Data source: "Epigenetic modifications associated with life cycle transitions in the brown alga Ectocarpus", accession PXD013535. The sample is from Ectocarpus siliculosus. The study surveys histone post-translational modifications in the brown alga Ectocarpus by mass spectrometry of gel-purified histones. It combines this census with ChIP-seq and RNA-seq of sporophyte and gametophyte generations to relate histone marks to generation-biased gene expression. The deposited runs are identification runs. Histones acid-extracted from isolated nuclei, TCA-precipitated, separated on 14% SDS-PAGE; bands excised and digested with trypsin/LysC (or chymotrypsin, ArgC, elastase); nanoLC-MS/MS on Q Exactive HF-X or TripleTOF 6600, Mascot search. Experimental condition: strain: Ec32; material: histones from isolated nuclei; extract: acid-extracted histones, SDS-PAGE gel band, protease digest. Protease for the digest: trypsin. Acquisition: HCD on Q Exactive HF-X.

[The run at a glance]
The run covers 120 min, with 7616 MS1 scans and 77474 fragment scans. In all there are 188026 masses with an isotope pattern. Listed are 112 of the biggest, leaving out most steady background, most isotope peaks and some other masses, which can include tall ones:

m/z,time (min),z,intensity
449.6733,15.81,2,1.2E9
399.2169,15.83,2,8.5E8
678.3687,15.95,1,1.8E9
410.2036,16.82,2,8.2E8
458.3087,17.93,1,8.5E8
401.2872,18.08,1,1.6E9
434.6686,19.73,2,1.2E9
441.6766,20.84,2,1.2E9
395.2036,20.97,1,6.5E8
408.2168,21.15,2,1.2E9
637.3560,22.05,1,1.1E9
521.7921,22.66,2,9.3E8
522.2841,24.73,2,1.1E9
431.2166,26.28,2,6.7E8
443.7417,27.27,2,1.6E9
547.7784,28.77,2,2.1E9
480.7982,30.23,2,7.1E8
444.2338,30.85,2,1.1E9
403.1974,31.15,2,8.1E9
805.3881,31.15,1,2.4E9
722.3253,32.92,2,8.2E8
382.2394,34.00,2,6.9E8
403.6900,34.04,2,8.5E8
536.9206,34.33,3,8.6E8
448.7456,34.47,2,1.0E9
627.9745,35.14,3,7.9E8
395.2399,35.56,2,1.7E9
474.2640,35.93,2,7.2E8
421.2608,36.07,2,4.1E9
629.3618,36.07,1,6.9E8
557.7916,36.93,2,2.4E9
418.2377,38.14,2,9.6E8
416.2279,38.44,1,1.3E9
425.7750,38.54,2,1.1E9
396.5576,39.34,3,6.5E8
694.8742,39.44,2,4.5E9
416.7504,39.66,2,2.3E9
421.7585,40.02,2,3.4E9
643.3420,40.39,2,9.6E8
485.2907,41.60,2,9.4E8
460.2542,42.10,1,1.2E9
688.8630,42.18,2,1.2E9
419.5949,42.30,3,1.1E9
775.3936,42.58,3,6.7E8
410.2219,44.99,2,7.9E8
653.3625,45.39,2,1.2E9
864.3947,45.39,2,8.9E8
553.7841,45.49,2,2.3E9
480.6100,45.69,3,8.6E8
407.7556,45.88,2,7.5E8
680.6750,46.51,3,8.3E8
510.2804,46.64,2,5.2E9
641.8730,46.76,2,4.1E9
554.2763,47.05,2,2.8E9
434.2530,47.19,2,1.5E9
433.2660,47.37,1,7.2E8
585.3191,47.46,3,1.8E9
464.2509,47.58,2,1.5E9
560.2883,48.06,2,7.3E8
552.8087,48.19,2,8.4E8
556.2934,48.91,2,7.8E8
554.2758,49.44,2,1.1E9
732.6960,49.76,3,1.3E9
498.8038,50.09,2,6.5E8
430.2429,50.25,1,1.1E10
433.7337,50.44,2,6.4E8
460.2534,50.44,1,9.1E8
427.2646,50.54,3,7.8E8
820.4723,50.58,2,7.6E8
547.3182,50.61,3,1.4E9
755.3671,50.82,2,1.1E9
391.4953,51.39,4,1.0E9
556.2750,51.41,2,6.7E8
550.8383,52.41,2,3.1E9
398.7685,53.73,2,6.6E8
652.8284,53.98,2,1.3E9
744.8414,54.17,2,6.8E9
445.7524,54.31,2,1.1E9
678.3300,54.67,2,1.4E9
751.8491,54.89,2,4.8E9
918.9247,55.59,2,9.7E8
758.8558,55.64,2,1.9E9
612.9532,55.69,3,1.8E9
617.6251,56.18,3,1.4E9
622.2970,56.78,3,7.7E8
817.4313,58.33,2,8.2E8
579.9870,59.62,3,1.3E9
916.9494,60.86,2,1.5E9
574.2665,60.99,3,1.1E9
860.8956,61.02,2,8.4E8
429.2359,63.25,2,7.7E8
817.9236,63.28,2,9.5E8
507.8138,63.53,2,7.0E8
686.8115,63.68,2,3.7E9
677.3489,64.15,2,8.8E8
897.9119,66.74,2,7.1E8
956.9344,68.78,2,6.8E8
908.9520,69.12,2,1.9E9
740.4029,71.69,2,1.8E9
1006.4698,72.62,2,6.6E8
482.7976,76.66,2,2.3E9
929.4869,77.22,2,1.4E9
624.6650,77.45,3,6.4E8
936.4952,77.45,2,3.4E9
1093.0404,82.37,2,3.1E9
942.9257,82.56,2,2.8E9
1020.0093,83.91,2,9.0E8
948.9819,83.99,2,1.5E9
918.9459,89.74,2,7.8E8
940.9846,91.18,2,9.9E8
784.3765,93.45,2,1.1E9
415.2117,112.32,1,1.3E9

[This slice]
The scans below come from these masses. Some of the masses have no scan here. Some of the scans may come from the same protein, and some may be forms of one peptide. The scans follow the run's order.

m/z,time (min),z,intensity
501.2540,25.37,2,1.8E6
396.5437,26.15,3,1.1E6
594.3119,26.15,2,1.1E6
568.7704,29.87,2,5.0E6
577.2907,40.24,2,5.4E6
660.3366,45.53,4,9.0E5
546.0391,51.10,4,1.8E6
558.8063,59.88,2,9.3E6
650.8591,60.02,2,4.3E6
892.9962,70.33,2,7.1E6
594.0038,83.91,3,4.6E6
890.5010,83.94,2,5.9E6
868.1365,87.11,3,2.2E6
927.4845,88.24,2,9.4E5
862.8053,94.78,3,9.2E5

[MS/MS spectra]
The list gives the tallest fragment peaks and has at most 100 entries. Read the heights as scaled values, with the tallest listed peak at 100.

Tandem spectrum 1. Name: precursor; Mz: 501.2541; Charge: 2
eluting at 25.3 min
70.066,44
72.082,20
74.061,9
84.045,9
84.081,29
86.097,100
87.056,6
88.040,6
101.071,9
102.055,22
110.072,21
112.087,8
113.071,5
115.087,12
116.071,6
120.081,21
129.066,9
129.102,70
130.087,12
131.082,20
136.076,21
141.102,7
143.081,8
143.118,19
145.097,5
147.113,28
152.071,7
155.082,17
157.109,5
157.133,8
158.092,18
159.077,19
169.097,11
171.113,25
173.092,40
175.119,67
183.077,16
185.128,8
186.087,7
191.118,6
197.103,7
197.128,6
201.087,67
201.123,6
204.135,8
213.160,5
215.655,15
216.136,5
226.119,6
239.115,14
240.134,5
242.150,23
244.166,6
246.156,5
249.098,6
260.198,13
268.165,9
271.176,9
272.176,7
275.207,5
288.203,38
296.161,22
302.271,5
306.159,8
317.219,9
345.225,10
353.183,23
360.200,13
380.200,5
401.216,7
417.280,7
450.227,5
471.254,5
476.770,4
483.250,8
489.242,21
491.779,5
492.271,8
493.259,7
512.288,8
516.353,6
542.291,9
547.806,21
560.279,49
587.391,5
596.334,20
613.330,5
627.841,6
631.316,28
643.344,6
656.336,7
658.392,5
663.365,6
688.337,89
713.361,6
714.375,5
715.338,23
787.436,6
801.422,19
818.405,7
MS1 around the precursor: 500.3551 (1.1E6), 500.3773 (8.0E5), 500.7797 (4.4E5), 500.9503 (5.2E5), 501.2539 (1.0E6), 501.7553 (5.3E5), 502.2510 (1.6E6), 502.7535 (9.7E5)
Candidates, best first: {"EALGAAENAR": "almost certain, 99%"}
Annotated peaks: 86.097 immonium L/I | 688.337 y(7) | 175.119 y(1) | 201.087 b(2) | 560.279 y(5) | 173.092 a(2) | 631.316 y(6) | 242.150 internal-ALG | 353.183 b(4)-H2O | 102.055 a(1) | 296.161 b(3)-H2O | 489.242 y(4) | 801.422 y(8) | 158.092 y(1)-NH3 | 183.077 b(2)-H2O | 360.200 y(3) | 84.045 immonium E-H2O | 112.087 immonium R-NH3 | 401.216 y(8)²⁺ | 87.056 immonium N | 246.156 y(2) | 157.109 y(1)-H2O

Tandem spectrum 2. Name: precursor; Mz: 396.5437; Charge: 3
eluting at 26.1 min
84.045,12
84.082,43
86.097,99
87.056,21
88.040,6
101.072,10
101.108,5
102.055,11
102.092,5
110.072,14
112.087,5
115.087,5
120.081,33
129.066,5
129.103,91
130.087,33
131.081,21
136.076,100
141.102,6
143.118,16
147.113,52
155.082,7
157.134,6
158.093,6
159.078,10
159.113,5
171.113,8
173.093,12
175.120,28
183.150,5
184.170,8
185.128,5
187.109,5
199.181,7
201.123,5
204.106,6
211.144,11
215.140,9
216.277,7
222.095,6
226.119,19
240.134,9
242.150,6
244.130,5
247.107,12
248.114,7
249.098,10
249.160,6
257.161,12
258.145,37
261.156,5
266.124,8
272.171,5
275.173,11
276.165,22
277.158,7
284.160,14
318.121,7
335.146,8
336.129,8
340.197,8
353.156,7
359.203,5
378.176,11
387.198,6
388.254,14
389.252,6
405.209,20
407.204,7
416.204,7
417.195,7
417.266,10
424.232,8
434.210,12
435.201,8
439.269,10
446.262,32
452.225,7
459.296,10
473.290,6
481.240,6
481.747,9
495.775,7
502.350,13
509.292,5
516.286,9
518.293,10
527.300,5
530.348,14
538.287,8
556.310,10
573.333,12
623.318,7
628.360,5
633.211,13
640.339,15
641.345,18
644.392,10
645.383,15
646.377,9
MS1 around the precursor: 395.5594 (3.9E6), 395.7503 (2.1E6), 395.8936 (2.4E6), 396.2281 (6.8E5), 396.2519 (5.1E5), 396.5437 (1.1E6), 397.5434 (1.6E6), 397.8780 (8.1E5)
Candidates, best first: {"QHSVYNALQK": "almost certain, 99%"}
Annotated peaks: 136.076 immonium Y | 86.097 immonium L/I | 129.103 y(1)-H2O | 147.113 y(1) | 84.082 immonium K-NH3 | 258.145 y(2)-NH3 | 130.087 y(1)-NH3 | 87.056 immonium N | 110.072 immonium H | 388.254 y(3) | 434.210 b(4)-H2O | 573.333 y(5) | 257.161 y(2)-H2O | 84.045 immonium Q-NH3 | 275.173 y(2) | 556.310 y(5)-NH3 | 101.072 a(1) | 459.296 y(4) | 249.098 b(2)-NH3 | 424.232 a(4) | 335.146 b(3)-H2O | 336.129 b(3)-NH3 | 266.124 b(2) | 435.201 b(4)-NH3 | 452.225 b(4) | 353.156 b(3) | 248.114 b(2)-H2O | 101.108 immonium K
Another precursor seems to contribute: KPNVSNVGLEK/3 at m/z 395.56, with 340.197 b(3) | 439.269 b(4) | 446.262 y(4) | 640.339 b(6)

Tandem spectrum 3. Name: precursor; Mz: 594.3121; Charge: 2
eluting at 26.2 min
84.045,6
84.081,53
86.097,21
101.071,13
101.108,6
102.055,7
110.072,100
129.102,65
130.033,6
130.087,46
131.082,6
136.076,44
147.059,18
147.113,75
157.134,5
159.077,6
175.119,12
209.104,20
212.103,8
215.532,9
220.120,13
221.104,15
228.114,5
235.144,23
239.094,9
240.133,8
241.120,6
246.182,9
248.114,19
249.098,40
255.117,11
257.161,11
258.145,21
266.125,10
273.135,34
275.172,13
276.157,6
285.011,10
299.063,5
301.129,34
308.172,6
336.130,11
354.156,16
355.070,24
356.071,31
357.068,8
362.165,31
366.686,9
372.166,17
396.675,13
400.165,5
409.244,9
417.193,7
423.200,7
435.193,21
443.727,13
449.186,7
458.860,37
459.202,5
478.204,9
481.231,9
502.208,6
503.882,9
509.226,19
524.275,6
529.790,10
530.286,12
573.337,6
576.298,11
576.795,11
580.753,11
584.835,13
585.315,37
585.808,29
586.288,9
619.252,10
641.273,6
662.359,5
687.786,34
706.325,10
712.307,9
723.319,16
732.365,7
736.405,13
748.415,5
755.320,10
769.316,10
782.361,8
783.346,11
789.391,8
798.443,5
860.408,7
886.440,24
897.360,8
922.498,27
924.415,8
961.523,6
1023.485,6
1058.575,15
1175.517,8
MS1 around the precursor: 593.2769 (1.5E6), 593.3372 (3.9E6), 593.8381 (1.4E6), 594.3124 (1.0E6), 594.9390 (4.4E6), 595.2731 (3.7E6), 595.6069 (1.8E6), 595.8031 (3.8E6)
Same neutral mass as scan 2, in a different charge state and at about the same time. Shared peaks include that scan's b(2), y(1), y(2) and y(5).
Candidates, best first: {"QHSVYNALQK": "almost certain, 99%"}
Annotated peaks: 110.072 immonium H | 147.113 y(1) | 129.102 y(1)-H2O | 84.081 immonium K-NH3 | 130.087 y(1)-NH3 | 136.076 immonium Y | 249.098 b(2)-NH3 | 585.315 p-H2O²⁺ | 585.808 p-NH3²⁺ | 922.498 y(8) | 258.145 y(2)-NH3 | 86.097 immonium L/I | 435.193 b(4)-NH3 | 248.114 b(2)-H2O | 736.405 y(6) | 275.172 y(2) | 101.071 a(1) | 530.286 y(9)²⁺ | 783.346 b(7)-NH3 | 336.130 b(3)-NH3 | 257.161 y(2)-H2O | 266.125 b(2) | 712.307 b(6)-NH3 | 782.361 b(7)-H2O | 101.108 immonium K | 573.337 y(5) | 84.045 immonium Q-NH3

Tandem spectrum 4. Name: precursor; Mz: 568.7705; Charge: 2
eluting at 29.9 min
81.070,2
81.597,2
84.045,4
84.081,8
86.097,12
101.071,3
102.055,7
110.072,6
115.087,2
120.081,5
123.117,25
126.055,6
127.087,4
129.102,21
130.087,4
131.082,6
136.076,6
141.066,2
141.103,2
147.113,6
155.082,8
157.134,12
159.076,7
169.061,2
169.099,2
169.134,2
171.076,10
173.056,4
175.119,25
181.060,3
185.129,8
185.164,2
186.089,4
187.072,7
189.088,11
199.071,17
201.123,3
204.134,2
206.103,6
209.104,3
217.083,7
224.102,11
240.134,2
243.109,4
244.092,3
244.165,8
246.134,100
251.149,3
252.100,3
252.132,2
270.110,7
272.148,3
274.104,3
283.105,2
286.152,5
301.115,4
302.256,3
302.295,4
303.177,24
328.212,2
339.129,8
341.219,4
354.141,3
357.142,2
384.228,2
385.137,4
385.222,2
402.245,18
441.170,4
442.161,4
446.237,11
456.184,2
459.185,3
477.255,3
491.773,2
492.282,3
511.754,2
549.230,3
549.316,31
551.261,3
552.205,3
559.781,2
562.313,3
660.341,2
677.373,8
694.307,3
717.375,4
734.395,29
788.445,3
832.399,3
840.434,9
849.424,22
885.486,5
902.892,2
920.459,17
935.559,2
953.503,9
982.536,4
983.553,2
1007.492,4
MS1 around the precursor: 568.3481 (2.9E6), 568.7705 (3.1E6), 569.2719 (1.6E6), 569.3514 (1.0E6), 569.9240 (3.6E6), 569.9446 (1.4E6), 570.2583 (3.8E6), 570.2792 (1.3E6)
Candidates, best first: {"ESADGQFVQR": "almost certain, 99%"}
Annotated peaks: 549.316 y(4) | 734.395 y(6) | 175.119 y(1) | 303.177 y(2) | 849.424 y(7) | 402.245 y(3) | 920.459 y(8) | 199.071 b(2)-H2O | 189.088 a(2) | 677.373 y(5) | 217.083 b(2) | 102.055 a(1) | 270.110 b(3)-H2O | 286.152 y(2)-NH3 | 120.081 immonium F | 442.161 b(5)-H2O | 717.375 y(6)-NH3 | 301.115 internal-DGQ | 1007.492 y(9) | 385.137 b(4)-H2O | 84.045 immonium E-H2O | 101.071 immonium Q | 244.092 internal-ADG | 832.399 y(7)-NH3 | 274.104 internal-SAD | 660.341 y(5)-NH3 | 385.222 y(3)-NH3

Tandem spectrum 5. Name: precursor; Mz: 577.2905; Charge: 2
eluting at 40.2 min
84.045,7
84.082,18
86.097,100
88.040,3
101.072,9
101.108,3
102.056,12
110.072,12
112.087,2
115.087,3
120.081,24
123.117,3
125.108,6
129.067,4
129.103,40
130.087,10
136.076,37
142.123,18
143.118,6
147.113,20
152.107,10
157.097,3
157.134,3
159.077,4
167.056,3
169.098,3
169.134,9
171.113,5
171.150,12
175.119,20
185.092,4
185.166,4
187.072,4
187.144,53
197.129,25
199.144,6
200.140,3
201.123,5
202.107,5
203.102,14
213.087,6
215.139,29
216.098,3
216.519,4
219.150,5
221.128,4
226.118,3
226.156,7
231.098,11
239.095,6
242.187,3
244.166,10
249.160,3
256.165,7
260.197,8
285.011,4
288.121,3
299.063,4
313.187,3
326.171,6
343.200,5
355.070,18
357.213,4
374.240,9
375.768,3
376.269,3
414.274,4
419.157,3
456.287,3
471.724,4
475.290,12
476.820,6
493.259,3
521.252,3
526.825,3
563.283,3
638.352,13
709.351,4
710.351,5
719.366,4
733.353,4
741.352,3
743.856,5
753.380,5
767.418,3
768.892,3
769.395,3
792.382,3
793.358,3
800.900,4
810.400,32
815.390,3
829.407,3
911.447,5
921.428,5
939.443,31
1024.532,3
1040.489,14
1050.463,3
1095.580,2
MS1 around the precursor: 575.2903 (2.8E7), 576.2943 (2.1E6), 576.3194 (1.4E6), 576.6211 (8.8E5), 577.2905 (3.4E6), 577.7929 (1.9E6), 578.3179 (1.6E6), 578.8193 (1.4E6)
Candidates, best first: {"LTEGDYTNLK": "almost certain, 99%"}
Annotated peaks: 86.097 immonium L/I | 187.144 a(2) | 129.103 y(1)-H2O | 136.076 immonium Y | 810.400 y(7) | 939.443 y(8) | 215.139 b(2) | 197.129 b(2)-H2O | 147.113 y(1) | 84.082 immonium K-NH3 | 1040.489 y(9) | 203.102 internal-TE-CO | 638.352 y(5) | 102.056 immonium E | 475.290 y(4) | 231.098 internal-TE | 130.087 y(1)-NH3 | 374.240 y(3) | 260.197 y(2) | 84.045 immonium E-H2O | 326.171 b(3)-H2O | 213.087 internal-TE-H2O | 921.428 y(8)-H2O | 753.380 y(6) | 187.072 internal-EG | 357.213 y(3)-NH3 | 159.077 internal-EG-CO | 216.098 internal-TN | 242.187 y(2)-H2O | 792.382 y(7)-H2O | 88.040 immonium D | 288.121 internal-TEG | 101.108 immonium K

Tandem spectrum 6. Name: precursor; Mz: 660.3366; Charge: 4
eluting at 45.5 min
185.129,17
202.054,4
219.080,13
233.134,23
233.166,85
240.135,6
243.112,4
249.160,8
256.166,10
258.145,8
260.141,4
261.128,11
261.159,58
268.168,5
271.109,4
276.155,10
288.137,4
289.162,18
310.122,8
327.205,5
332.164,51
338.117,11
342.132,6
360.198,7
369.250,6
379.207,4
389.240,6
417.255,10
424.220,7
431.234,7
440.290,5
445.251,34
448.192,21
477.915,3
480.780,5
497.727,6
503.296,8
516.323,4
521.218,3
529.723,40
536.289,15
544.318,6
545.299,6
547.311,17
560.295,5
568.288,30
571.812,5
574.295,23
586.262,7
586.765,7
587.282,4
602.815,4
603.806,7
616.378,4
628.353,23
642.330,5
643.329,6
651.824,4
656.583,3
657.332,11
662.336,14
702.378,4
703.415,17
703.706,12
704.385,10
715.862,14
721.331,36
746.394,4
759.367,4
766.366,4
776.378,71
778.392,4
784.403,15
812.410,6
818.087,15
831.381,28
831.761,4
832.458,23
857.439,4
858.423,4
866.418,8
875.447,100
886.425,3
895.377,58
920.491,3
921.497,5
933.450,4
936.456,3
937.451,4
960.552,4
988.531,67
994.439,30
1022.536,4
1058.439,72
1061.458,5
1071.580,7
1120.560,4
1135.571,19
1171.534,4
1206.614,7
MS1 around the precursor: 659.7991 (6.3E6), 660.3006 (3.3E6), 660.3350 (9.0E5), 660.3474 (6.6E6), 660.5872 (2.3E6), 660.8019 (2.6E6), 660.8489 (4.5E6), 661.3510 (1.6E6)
Candidates, best first: {"WTNQPRPIGSAPEDEKESISQIR": "highly likely, 90%"}
Annotated peaks: 831.381 b(15)-NH3²⁺ | 832.458 y(7) | 703.415 y(6) | 784.403 y(21)³⁺ | 536.289 y(9)-H2O²⁺ | 818.087 y(22)³⁺ | 715.862 y(12)²⁺ | 703.706 y(19)³⁺ | 503.296 y(4) | 1071.580 y(9)-H2O | 545.299 y(9)²⁺ | 560.295 b(10)-H2O²⁺ | 480.780 y(8)²⁺ | 746.394 y(20)³⁺ | 288.137 b(2) | 602.815 y(10)²⁺ | 960.552 y(8) | 260.141 a(2) | 616.378 y(5) | 1120.560 b(10)-NH3 | 766.366 b(6)-NH3
Another precursor seems to contribute: LAM[Oxidation]IVNDGTIEK/2 at m/z 660.35, with 185.129 b(2) | 276.155 y(2) | 332.164 b(3) | 389.240 y(3) | 445.251 b(4) | 544.318 b(5) | 547.311 y(5) | 662.336 y(6) | 776.378 y(7) | 875.447 y(8) | 988.531 y(9) | 1135.571 y(10) | 1206.614 y(11)

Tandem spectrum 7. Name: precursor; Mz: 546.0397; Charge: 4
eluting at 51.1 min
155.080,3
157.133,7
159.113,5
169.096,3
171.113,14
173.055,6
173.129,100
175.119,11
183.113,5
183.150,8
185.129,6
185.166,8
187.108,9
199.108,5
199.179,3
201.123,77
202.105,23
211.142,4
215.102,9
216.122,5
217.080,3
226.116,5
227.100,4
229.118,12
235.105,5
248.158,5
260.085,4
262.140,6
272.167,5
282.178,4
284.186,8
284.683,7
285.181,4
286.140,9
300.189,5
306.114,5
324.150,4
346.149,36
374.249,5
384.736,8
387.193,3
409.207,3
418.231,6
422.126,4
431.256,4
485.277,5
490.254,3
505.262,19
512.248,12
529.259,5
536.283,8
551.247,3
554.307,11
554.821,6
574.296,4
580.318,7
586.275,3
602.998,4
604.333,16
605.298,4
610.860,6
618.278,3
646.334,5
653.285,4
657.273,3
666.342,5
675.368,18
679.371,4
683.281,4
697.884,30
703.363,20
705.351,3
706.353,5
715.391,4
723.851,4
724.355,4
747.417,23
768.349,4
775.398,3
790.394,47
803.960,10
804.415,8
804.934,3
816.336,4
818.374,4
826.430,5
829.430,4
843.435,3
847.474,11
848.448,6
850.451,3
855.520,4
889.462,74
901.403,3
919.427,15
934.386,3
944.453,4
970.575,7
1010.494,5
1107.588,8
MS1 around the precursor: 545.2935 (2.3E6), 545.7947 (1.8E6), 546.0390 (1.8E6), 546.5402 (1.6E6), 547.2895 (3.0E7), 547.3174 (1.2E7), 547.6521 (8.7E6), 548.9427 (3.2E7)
Candidates, best first: {"VEDGSSLVC[Propionamide]IHDAARPLVTK": "about even, 40%"}
Annotated peaks: 201.123 a(2) | 697.884 y(12)²⁺ | 747.417 y(13)²⁺ | 229.118 b(2) | 847.474 y(15)²⁺ | 803.960 y(14)²⁺ | 970.575 y(9) | 610.860 y(11)²⁺ | 248.158 y(2)

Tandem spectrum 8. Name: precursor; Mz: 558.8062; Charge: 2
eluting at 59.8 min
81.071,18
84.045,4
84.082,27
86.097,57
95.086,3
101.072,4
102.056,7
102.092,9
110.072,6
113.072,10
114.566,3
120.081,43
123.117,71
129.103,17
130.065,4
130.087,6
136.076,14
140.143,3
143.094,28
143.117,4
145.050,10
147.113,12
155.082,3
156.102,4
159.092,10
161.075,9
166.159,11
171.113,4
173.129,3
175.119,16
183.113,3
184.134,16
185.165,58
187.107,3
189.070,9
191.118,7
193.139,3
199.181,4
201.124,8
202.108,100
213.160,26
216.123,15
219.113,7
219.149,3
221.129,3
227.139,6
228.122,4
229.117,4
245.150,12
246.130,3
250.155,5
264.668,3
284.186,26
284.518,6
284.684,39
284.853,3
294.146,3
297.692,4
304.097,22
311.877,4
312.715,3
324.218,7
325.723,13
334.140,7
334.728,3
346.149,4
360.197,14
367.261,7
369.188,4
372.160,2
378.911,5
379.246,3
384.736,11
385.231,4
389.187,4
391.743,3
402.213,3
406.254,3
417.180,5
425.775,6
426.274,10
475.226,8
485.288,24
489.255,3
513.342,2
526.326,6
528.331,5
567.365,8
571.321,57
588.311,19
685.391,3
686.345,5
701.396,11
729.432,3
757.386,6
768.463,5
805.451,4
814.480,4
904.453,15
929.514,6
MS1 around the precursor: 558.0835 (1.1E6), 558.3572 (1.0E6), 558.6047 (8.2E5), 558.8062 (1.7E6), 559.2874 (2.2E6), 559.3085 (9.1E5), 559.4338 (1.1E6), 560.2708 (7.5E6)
Candidates, best first: {"LVFADPGLER": "highly likely, 95%"}
Annotated peaks: 185.165 a(2) | 571.321 y(5) | 86.097 immonium L/I | 120.081 immonium F | 213.160 b(2) | 175.119 y(1) | 904.453 y(8) | 102.056 immonium E | 334.140 internal-FAD | 757.386 y(7) | 686.345 y(6) | 84.045 immonium E-H2O

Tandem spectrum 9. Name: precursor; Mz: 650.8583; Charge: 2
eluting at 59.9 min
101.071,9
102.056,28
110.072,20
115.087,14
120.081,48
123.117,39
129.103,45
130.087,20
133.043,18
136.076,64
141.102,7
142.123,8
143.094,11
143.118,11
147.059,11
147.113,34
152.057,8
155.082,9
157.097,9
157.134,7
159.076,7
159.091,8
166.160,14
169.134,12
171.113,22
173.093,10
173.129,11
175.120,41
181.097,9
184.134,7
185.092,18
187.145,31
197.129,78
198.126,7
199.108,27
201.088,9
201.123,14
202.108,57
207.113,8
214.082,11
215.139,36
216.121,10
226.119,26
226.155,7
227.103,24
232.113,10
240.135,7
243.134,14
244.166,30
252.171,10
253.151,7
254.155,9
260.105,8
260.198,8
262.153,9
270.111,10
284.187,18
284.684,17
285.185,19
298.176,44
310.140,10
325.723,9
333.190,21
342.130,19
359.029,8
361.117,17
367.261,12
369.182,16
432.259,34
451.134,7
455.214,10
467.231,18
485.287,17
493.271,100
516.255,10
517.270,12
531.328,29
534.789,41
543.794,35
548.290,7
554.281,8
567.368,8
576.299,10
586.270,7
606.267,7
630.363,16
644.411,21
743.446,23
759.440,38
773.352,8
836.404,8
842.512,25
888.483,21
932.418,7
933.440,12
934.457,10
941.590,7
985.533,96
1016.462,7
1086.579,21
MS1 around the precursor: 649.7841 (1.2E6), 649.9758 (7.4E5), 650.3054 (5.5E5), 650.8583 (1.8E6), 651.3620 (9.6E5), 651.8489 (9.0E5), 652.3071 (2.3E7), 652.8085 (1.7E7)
Candidates, best first: {"LTTPEDLVVASR": "almost certain, 99%"}
Annotated peaks: 493.271 y(9)²⁺ | 985.533 y(9) | 197.129 b(2)-H2O | 298.176 b(3)-H2O | 175.120 y(1) | 534.789 y(10)-H2O²⁺ | 759.440 y(7) | 215.139 b(2) | 543.794 y(10)²⁺ | 432.259 y(4) | 187.145 a(2) | 531.328 y(5) | 102.056 immonium E | 888.483 y(8) | 644.411 y(6) | 1086.579 y(10) | 333.190 y(3) | 342.130 internal-PED | 455.214 internal-PEDL | 262.153 y(2) | 554.281 internal-PEDLV

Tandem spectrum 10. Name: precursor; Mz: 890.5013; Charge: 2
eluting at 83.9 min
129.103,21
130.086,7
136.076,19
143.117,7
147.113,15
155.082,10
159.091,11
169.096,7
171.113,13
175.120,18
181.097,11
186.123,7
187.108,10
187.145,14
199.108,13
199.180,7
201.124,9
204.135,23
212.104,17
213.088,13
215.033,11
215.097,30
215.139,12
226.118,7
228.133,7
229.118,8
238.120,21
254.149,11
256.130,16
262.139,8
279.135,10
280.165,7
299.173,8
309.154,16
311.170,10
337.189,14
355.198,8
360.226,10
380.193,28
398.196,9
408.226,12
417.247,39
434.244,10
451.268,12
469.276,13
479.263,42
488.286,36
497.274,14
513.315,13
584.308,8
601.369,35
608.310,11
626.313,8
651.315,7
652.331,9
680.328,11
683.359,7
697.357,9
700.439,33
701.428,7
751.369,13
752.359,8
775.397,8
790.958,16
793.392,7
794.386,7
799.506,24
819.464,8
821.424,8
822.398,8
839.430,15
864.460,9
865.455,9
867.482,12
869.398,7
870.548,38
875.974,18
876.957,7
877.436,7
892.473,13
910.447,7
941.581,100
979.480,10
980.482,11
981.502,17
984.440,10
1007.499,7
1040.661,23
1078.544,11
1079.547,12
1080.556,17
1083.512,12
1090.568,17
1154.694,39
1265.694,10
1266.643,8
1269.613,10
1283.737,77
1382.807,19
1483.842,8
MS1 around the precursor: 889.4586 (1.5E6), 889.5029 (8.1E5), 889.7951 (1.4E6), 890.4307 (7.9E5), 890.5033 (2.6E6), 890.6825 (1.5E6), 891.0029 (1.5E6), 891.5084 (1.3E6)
Candidates, best first: {"AAGPTVENVAAVVLAGGVGK": "almost certain, 99%"}
Annotated peaks: 941.581 y(11) | 1283.737 y(14) | 479.263 b(6)-H2O | 417.247 y(5) | 1154.694 y(13) | 870.548 y(10) | 488.286 y(6) | 601.369 y(7) | 700.439 y(8) | 380.193 b(5)-H2O | 799.506 y(9) | 204.135 y(2) | 238.120 internal-GPT-H2O | 129.103 y(1)-H2O | 1382.807 y(15) | 981.502 b(11) | 790.958 y(17)²⁺ | 256.130 internal-GPT | 839.430 b(9) | 147.113 y(1) | 497.274 b(6) | 171.113 internal-VA | 199.108 internal-PT | 469.276 a(6) | 181.097 internal-PT-H2O | 608.310 b(7)-H2O | 155.082 internal-GP | 360.226 y(4) | 187.108 y(2)-NH3 | 201.124 internal-TV | 819.464 y(18)²⁺ | 299.173 internal-LAGG | 822.398 b(9)-NH3 | 821.424 b(9)-H2O | 626.313 b(7) | 355.198 internal-GPTV | 1483.842 y(16) | 229.118 internal-VE | 226.118 internal-AGP | 143.117 internal-VA-CO | 186.123 y(2)-H2O | 130.086 y(1)-NH3

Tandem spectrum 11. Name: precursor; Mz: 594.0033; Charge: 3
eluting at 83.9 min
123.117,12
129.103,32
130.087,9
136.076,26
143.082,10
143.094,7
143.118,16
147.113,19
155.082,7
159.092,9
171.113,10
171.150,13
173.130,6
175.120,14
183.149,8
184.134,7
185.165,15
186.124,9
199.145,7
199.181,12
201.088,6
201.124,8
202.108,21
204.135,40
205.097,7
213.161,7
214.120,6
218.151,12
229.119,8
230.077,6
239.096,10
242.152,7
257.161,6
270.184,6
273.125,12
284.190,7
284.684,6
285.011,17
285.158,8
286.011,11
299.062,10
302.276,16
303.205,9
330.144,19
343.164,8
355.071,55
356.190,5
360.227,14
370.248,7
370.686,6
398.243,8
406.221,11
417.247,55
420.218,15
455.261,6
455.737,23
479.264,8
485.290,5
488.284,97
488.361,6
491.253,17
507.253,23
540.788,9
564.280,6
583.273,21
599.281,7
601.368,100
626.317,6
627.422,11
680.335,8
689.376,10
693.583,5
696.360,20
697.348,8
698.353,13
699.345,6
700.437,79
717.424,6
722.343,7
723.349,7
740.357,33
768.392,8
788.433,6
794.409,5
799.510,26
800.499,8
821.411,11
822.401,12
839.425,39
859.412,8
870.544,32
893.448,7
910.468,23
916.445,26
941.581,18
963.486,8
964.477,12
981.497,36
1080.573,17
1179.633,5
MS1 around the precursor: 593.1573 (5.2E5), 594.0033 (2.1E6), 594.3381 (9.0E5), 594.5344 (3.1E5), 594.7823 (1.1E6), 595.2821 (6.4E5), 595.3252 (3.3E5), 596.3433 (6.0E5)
Same neutral mass as scan 10, at another charge and at about the same time. Recurring here: scan 10's y(4), y(5), y(6), y(7), y(8), y(9), y(10) and y(11).
Candidates, best first: {"AAGPTVENVAAVVLAGGVGK": "almost certain, 99%"}
Annotated peaks: 601.368 y(7) | 488.284 y(6) | 700.437 y(8) | 417.247 y(5) | 204.135 y(2) | 839.425 b(9) | 981.497 b(11) | 740.357 b(8) | 870.544 y(10) | 129.103 y(1)-H2O | 799.510 y(9) | 910.468 b(10) | 147.113 y(1) | 941.581 y(11) | 1080.573 b(12) | 143.118 internal-VA-CO | 185.165 internal-VL-CO | 360.227 y(4) | 171.150 internal-VV-CO | 964.477 b(11)-NH3 | 822.401 b(9)-NH3 | 821.411 b(9)-H2O | 143.082 b(2) | 171.113 internal-VA | 186.124 y(2)-H2O | 303.205 y(3) | 130.087 y(1)-NH3 | 201.124 internal-TV | 229.119 internal-VE | 343.164 internal-VEN | 479.264 b(6)-H2O | 285.158 internal-NVA | 963.486 b(11)-H2O | 155.082 internal-GP | 242.152 internal-VAA | 213.161 internal-VL | 199.145 internal-VV | 722.343 b(8)-H2O | 893.448 b(10)-NH3 | 626.317 b(7) | 214.120 internal-NV | 270.184 internal-AVV | 173.130 internal-TV-CO | 1179.633 b(13)

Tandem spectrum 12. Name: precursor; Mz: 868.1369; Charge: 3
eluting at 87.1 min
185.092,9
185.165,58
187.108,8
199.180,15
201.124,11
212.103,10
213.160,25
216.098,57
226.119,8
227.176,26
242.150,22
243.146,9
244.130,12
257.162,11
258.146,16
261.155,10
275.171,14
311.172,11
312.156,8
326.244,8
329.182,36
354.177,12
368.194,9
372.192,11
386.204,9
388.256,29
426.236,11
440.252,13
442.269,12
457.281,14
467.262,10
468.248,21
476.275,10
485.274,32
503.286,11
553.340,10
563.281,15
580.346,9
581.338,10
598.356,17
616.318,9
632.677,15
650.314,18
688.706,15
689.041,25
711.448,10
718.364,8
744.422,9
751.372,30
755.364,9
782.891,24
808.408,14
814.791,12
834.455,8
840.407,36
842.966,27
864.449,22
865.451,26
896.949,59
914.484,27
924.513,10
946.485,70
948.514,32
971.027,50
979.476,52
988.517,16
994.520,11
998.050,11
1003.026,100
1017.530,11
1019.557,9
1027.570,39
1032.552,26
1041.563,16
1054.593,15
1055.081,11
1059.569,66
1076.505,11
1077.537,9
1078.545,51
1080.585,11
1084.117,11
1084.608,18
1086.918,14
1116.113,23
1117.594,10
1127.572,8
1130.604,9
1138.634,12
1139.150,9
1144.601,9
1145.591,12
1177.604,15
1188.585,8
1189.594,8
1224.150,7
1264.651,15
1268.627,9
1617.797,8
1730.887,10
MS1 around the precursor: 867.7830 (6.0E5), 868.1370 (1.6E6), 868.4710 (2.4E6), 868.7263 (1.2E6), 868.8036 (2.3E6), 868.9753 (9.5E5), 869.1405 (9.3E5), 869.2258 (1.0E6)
Candidates, best first: {"GVSQLILVLDEQYRPM[Oxidation]LQDLQK": "almost certain, 99%"}
Annotated peaks: 1003.026 y(16)²⁺ | 946.485 y(15)²⁺ | 1059.569 y(17)²⁺ | 896.949 y(14)²⁺ | 971.027 y(16)-CH4SO²⁺ | 1027.570 y(17)-CH4SO²⁺ | 840.407 y(13)²⁺ | 329.182 internal-SQL | 485.274 b(5) | 388.256 y(3) | 914.484 y(15)-CH4SO²⁺ | 782.891 y(12)²⁺ | 1116.113 y(18)²⁺ | 468.248 b(5)-NH3 | 598.356 b(6) | 1041.563 b(18)-H2O²⁺ | 258.146 y(2)-NH3 | 988.517 y(8) | 275.171 y(2) | 808.408 y(13)-CH4SO²⁺ | 442.269 internal-SQLI | 244.130 b(3) | 354.177 b(4)-H2O | 372.192 b(4) | 1084.117 y(18)-CH4SO²⁺ | 311.172 internal-SQL-H2O | 257.162 y(2)-H2O | 994.520 y(16)-NH3²⁺ | 503.286 y(4) | 467.262 b(5)-H2O | 581.338 b(6)-NH3 | 711.448 b(7) | 924.513 y(8)-CH4SO | 1144.601 y(9) | 744.422 y(6) | 580.346 b(6)-H2O | 718.364 y(11)²⁺ | 1127.572 y(9)-NH3 | 226.119 b(3)-H2O | 326.244 internal-ILV

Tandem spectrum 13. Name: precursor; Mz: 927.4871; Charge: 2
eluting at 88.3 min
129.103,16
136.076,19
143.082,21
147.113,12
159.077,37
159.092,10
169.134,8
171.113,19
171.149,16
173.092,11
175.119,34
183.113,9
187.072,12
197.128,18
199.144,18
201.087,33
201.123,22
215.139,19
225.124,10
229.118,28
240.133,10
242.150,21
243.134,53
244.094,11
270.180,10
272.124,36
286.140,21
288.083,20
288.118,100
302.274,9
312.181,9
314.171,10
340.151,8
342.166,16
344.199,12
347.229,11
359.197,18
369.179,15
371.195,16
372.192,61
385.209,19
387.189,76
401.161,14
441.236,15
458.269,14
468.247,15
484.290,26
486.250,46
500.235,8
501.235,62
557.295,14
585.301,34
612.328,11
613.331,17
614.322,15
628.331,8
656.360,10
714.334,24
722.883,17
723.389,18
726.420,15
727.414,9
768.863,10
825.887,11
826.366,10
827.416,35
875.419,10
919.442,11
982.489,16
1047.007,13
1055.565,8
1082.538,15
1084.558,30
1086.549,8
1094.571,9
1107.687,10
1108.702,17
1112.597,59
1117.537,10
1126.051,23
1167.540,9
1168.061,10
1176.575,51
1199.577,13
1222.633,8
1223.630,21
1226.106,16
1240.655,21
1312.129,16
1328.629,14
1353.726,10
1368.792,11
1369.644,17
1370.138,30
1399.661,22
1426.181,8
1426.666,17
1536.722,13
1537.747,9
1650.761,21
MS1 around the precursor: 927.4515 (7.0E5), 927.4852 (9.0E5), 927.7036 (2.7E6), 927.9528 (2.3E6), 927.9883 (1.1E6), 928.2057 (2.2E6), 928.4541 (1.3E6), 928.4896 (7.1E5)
Candidates, best first: {"[Gln->pyro-Glu]-QFLELQGETVLEHSLK": "almost certain, 99%"}
Annotated peaks: 501.235 b(4) | 372.192 b(3) | 1112.597 y(10) | 484.290 y(4) | 1223.630 b(11)-H2O | 1240.655 y(11) | 613.331 y(5) | 129.103 y(1)-H2O | 614.322 b(5) | 726.420 y(6) | 147.113 y(1) | 344.199 a(3) | 347.229 y(3) | 1222.633 y(11)-H2O | 1055.565 y(9)

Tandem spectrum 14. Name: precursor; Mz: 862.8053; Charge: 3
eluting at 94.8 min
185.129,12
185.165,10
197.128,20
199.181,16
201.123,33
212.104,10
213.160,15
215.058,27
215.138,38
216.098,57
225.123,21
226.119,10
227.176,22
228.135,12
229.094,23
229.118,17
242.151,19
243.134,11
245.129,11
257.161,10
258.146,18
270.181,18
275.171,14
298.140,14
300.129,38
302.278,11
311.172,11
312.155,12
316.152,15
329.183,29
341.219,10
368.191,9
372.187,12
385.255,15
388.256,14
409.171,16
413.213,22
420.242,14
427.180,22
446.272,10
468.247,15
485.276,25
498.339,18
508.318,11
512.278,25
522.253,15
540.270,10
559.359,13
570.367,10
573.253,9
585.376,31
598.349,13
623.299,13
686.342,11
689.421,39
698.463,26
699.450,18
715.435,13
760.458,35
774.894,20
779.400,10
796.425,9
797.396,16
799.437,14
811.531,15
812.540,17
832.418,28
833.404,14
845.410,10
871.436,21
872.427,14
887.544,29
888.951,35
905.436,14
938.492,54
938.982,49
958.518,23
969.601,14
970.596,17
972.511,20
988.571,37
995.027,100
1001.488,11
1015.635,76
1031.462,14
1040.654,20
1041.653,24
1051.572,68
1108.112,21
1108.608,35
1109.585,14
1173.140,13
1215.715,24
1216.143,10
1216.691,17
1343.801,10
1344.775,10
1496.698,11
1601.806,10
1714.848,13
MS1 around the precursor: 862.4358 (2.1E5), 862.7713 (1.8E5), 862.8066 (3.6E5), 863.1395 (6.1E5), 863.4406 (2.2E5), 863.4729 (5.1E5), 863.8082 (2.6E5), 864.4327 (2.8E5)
Against scan 12, the neutral mass is about 15.99 Da lighter. The peaks in common include scan 12's b(4), b(5), b(6), y(2) and y(3). Moved by the same mass, divided by the ion's charge: that scan's y(8) to 972.511, y(12)²⁺ to 774.894, y(13)²⁺ to 832.418, y(14)²⁺ to 888.951, y(15)²⁺ to 938.492.
Candidates, best first: {"GVSQLILVLDEQYRPMLQDLQK": "highly likely, 90%"}
Annotated peaks: 995.027 y(16)²⁺ | 1051.572 y(17)²⁺ | 938.492 y(15)²⁺ | 888.951 y(14)²⁺ | 1108.608 y(18)²⁺ isotope | 329.183 internal-SQL | 832.418 y(13)²⁺ | 485.276 b(5) | 1108.112 y(18)²⁺ | 774.894 y(12)²⁺ | 972.511 y(8) | 258.146 y(2)-NH3 | 468.247 b(5)-NH3 | 799.437 b(14)-NH3²⁺ | 388.256 y(3) | 275.171 y(2) | 598.349 b(6) | 372.187 b(4) | 311.172 internal-SQL-H2O | 226.119 b(3)-H2O | 257.161 y(2)-H2O

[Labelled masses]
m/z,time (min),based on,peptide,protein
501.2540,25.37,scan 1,EALGAAENAR,GRIP domain-containing protein (D8LI32)
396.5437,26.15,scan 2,QHSVYNALQK,CMS
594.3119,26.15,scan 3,QHSVYNALQK,CMS
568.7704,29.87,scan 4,ESADGQFVQR,CMS
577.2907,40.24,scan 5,LTEGDYTNLK,CMS
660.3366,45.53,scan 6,WTNQPRPIGSAPEDEKESISQIR,CMS
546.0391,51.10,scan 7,VEDGSSLVC[Propionamide]IHDAARPLVTK (only a guess),"CMS, if the peptide is right"
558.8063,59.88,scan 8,LVFADPGLER,CMS
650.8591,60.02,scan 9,LTTPEDLVVASR,CMS
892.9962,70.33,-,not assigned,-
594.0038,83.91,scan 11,AAGPTVENVAAVVLAGGVGK,CMS
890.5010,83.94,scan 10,AAGPTVENVAAVVLAGGVGK,CMS
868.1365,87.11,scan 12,GVSQLILVLDEQYRPM[Oxidation]LQDLQK,CMS
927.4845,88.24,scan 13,[Gln->pyro-Glu]-QFLELQGETVLEHSLK,CMS
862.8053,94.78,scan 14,GVSQLILVLDEQYRPMLQDLQK,CMS

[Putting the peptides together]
- Scans 2, 3, 4, 5, 6, 8, 9, 10, 11, 12, 13 and 14: 9 peptides of 2-C-methyl-D-erythritol 4-phosphate cytidylyltransferase, chloroplastic (CMS, D7G3Q7). These scans cover residues 51-70, 79-94, 101-122, 127-146, 194-203, 254-275 and 314-336 of its 366 residues. Scan 7 may belong here too.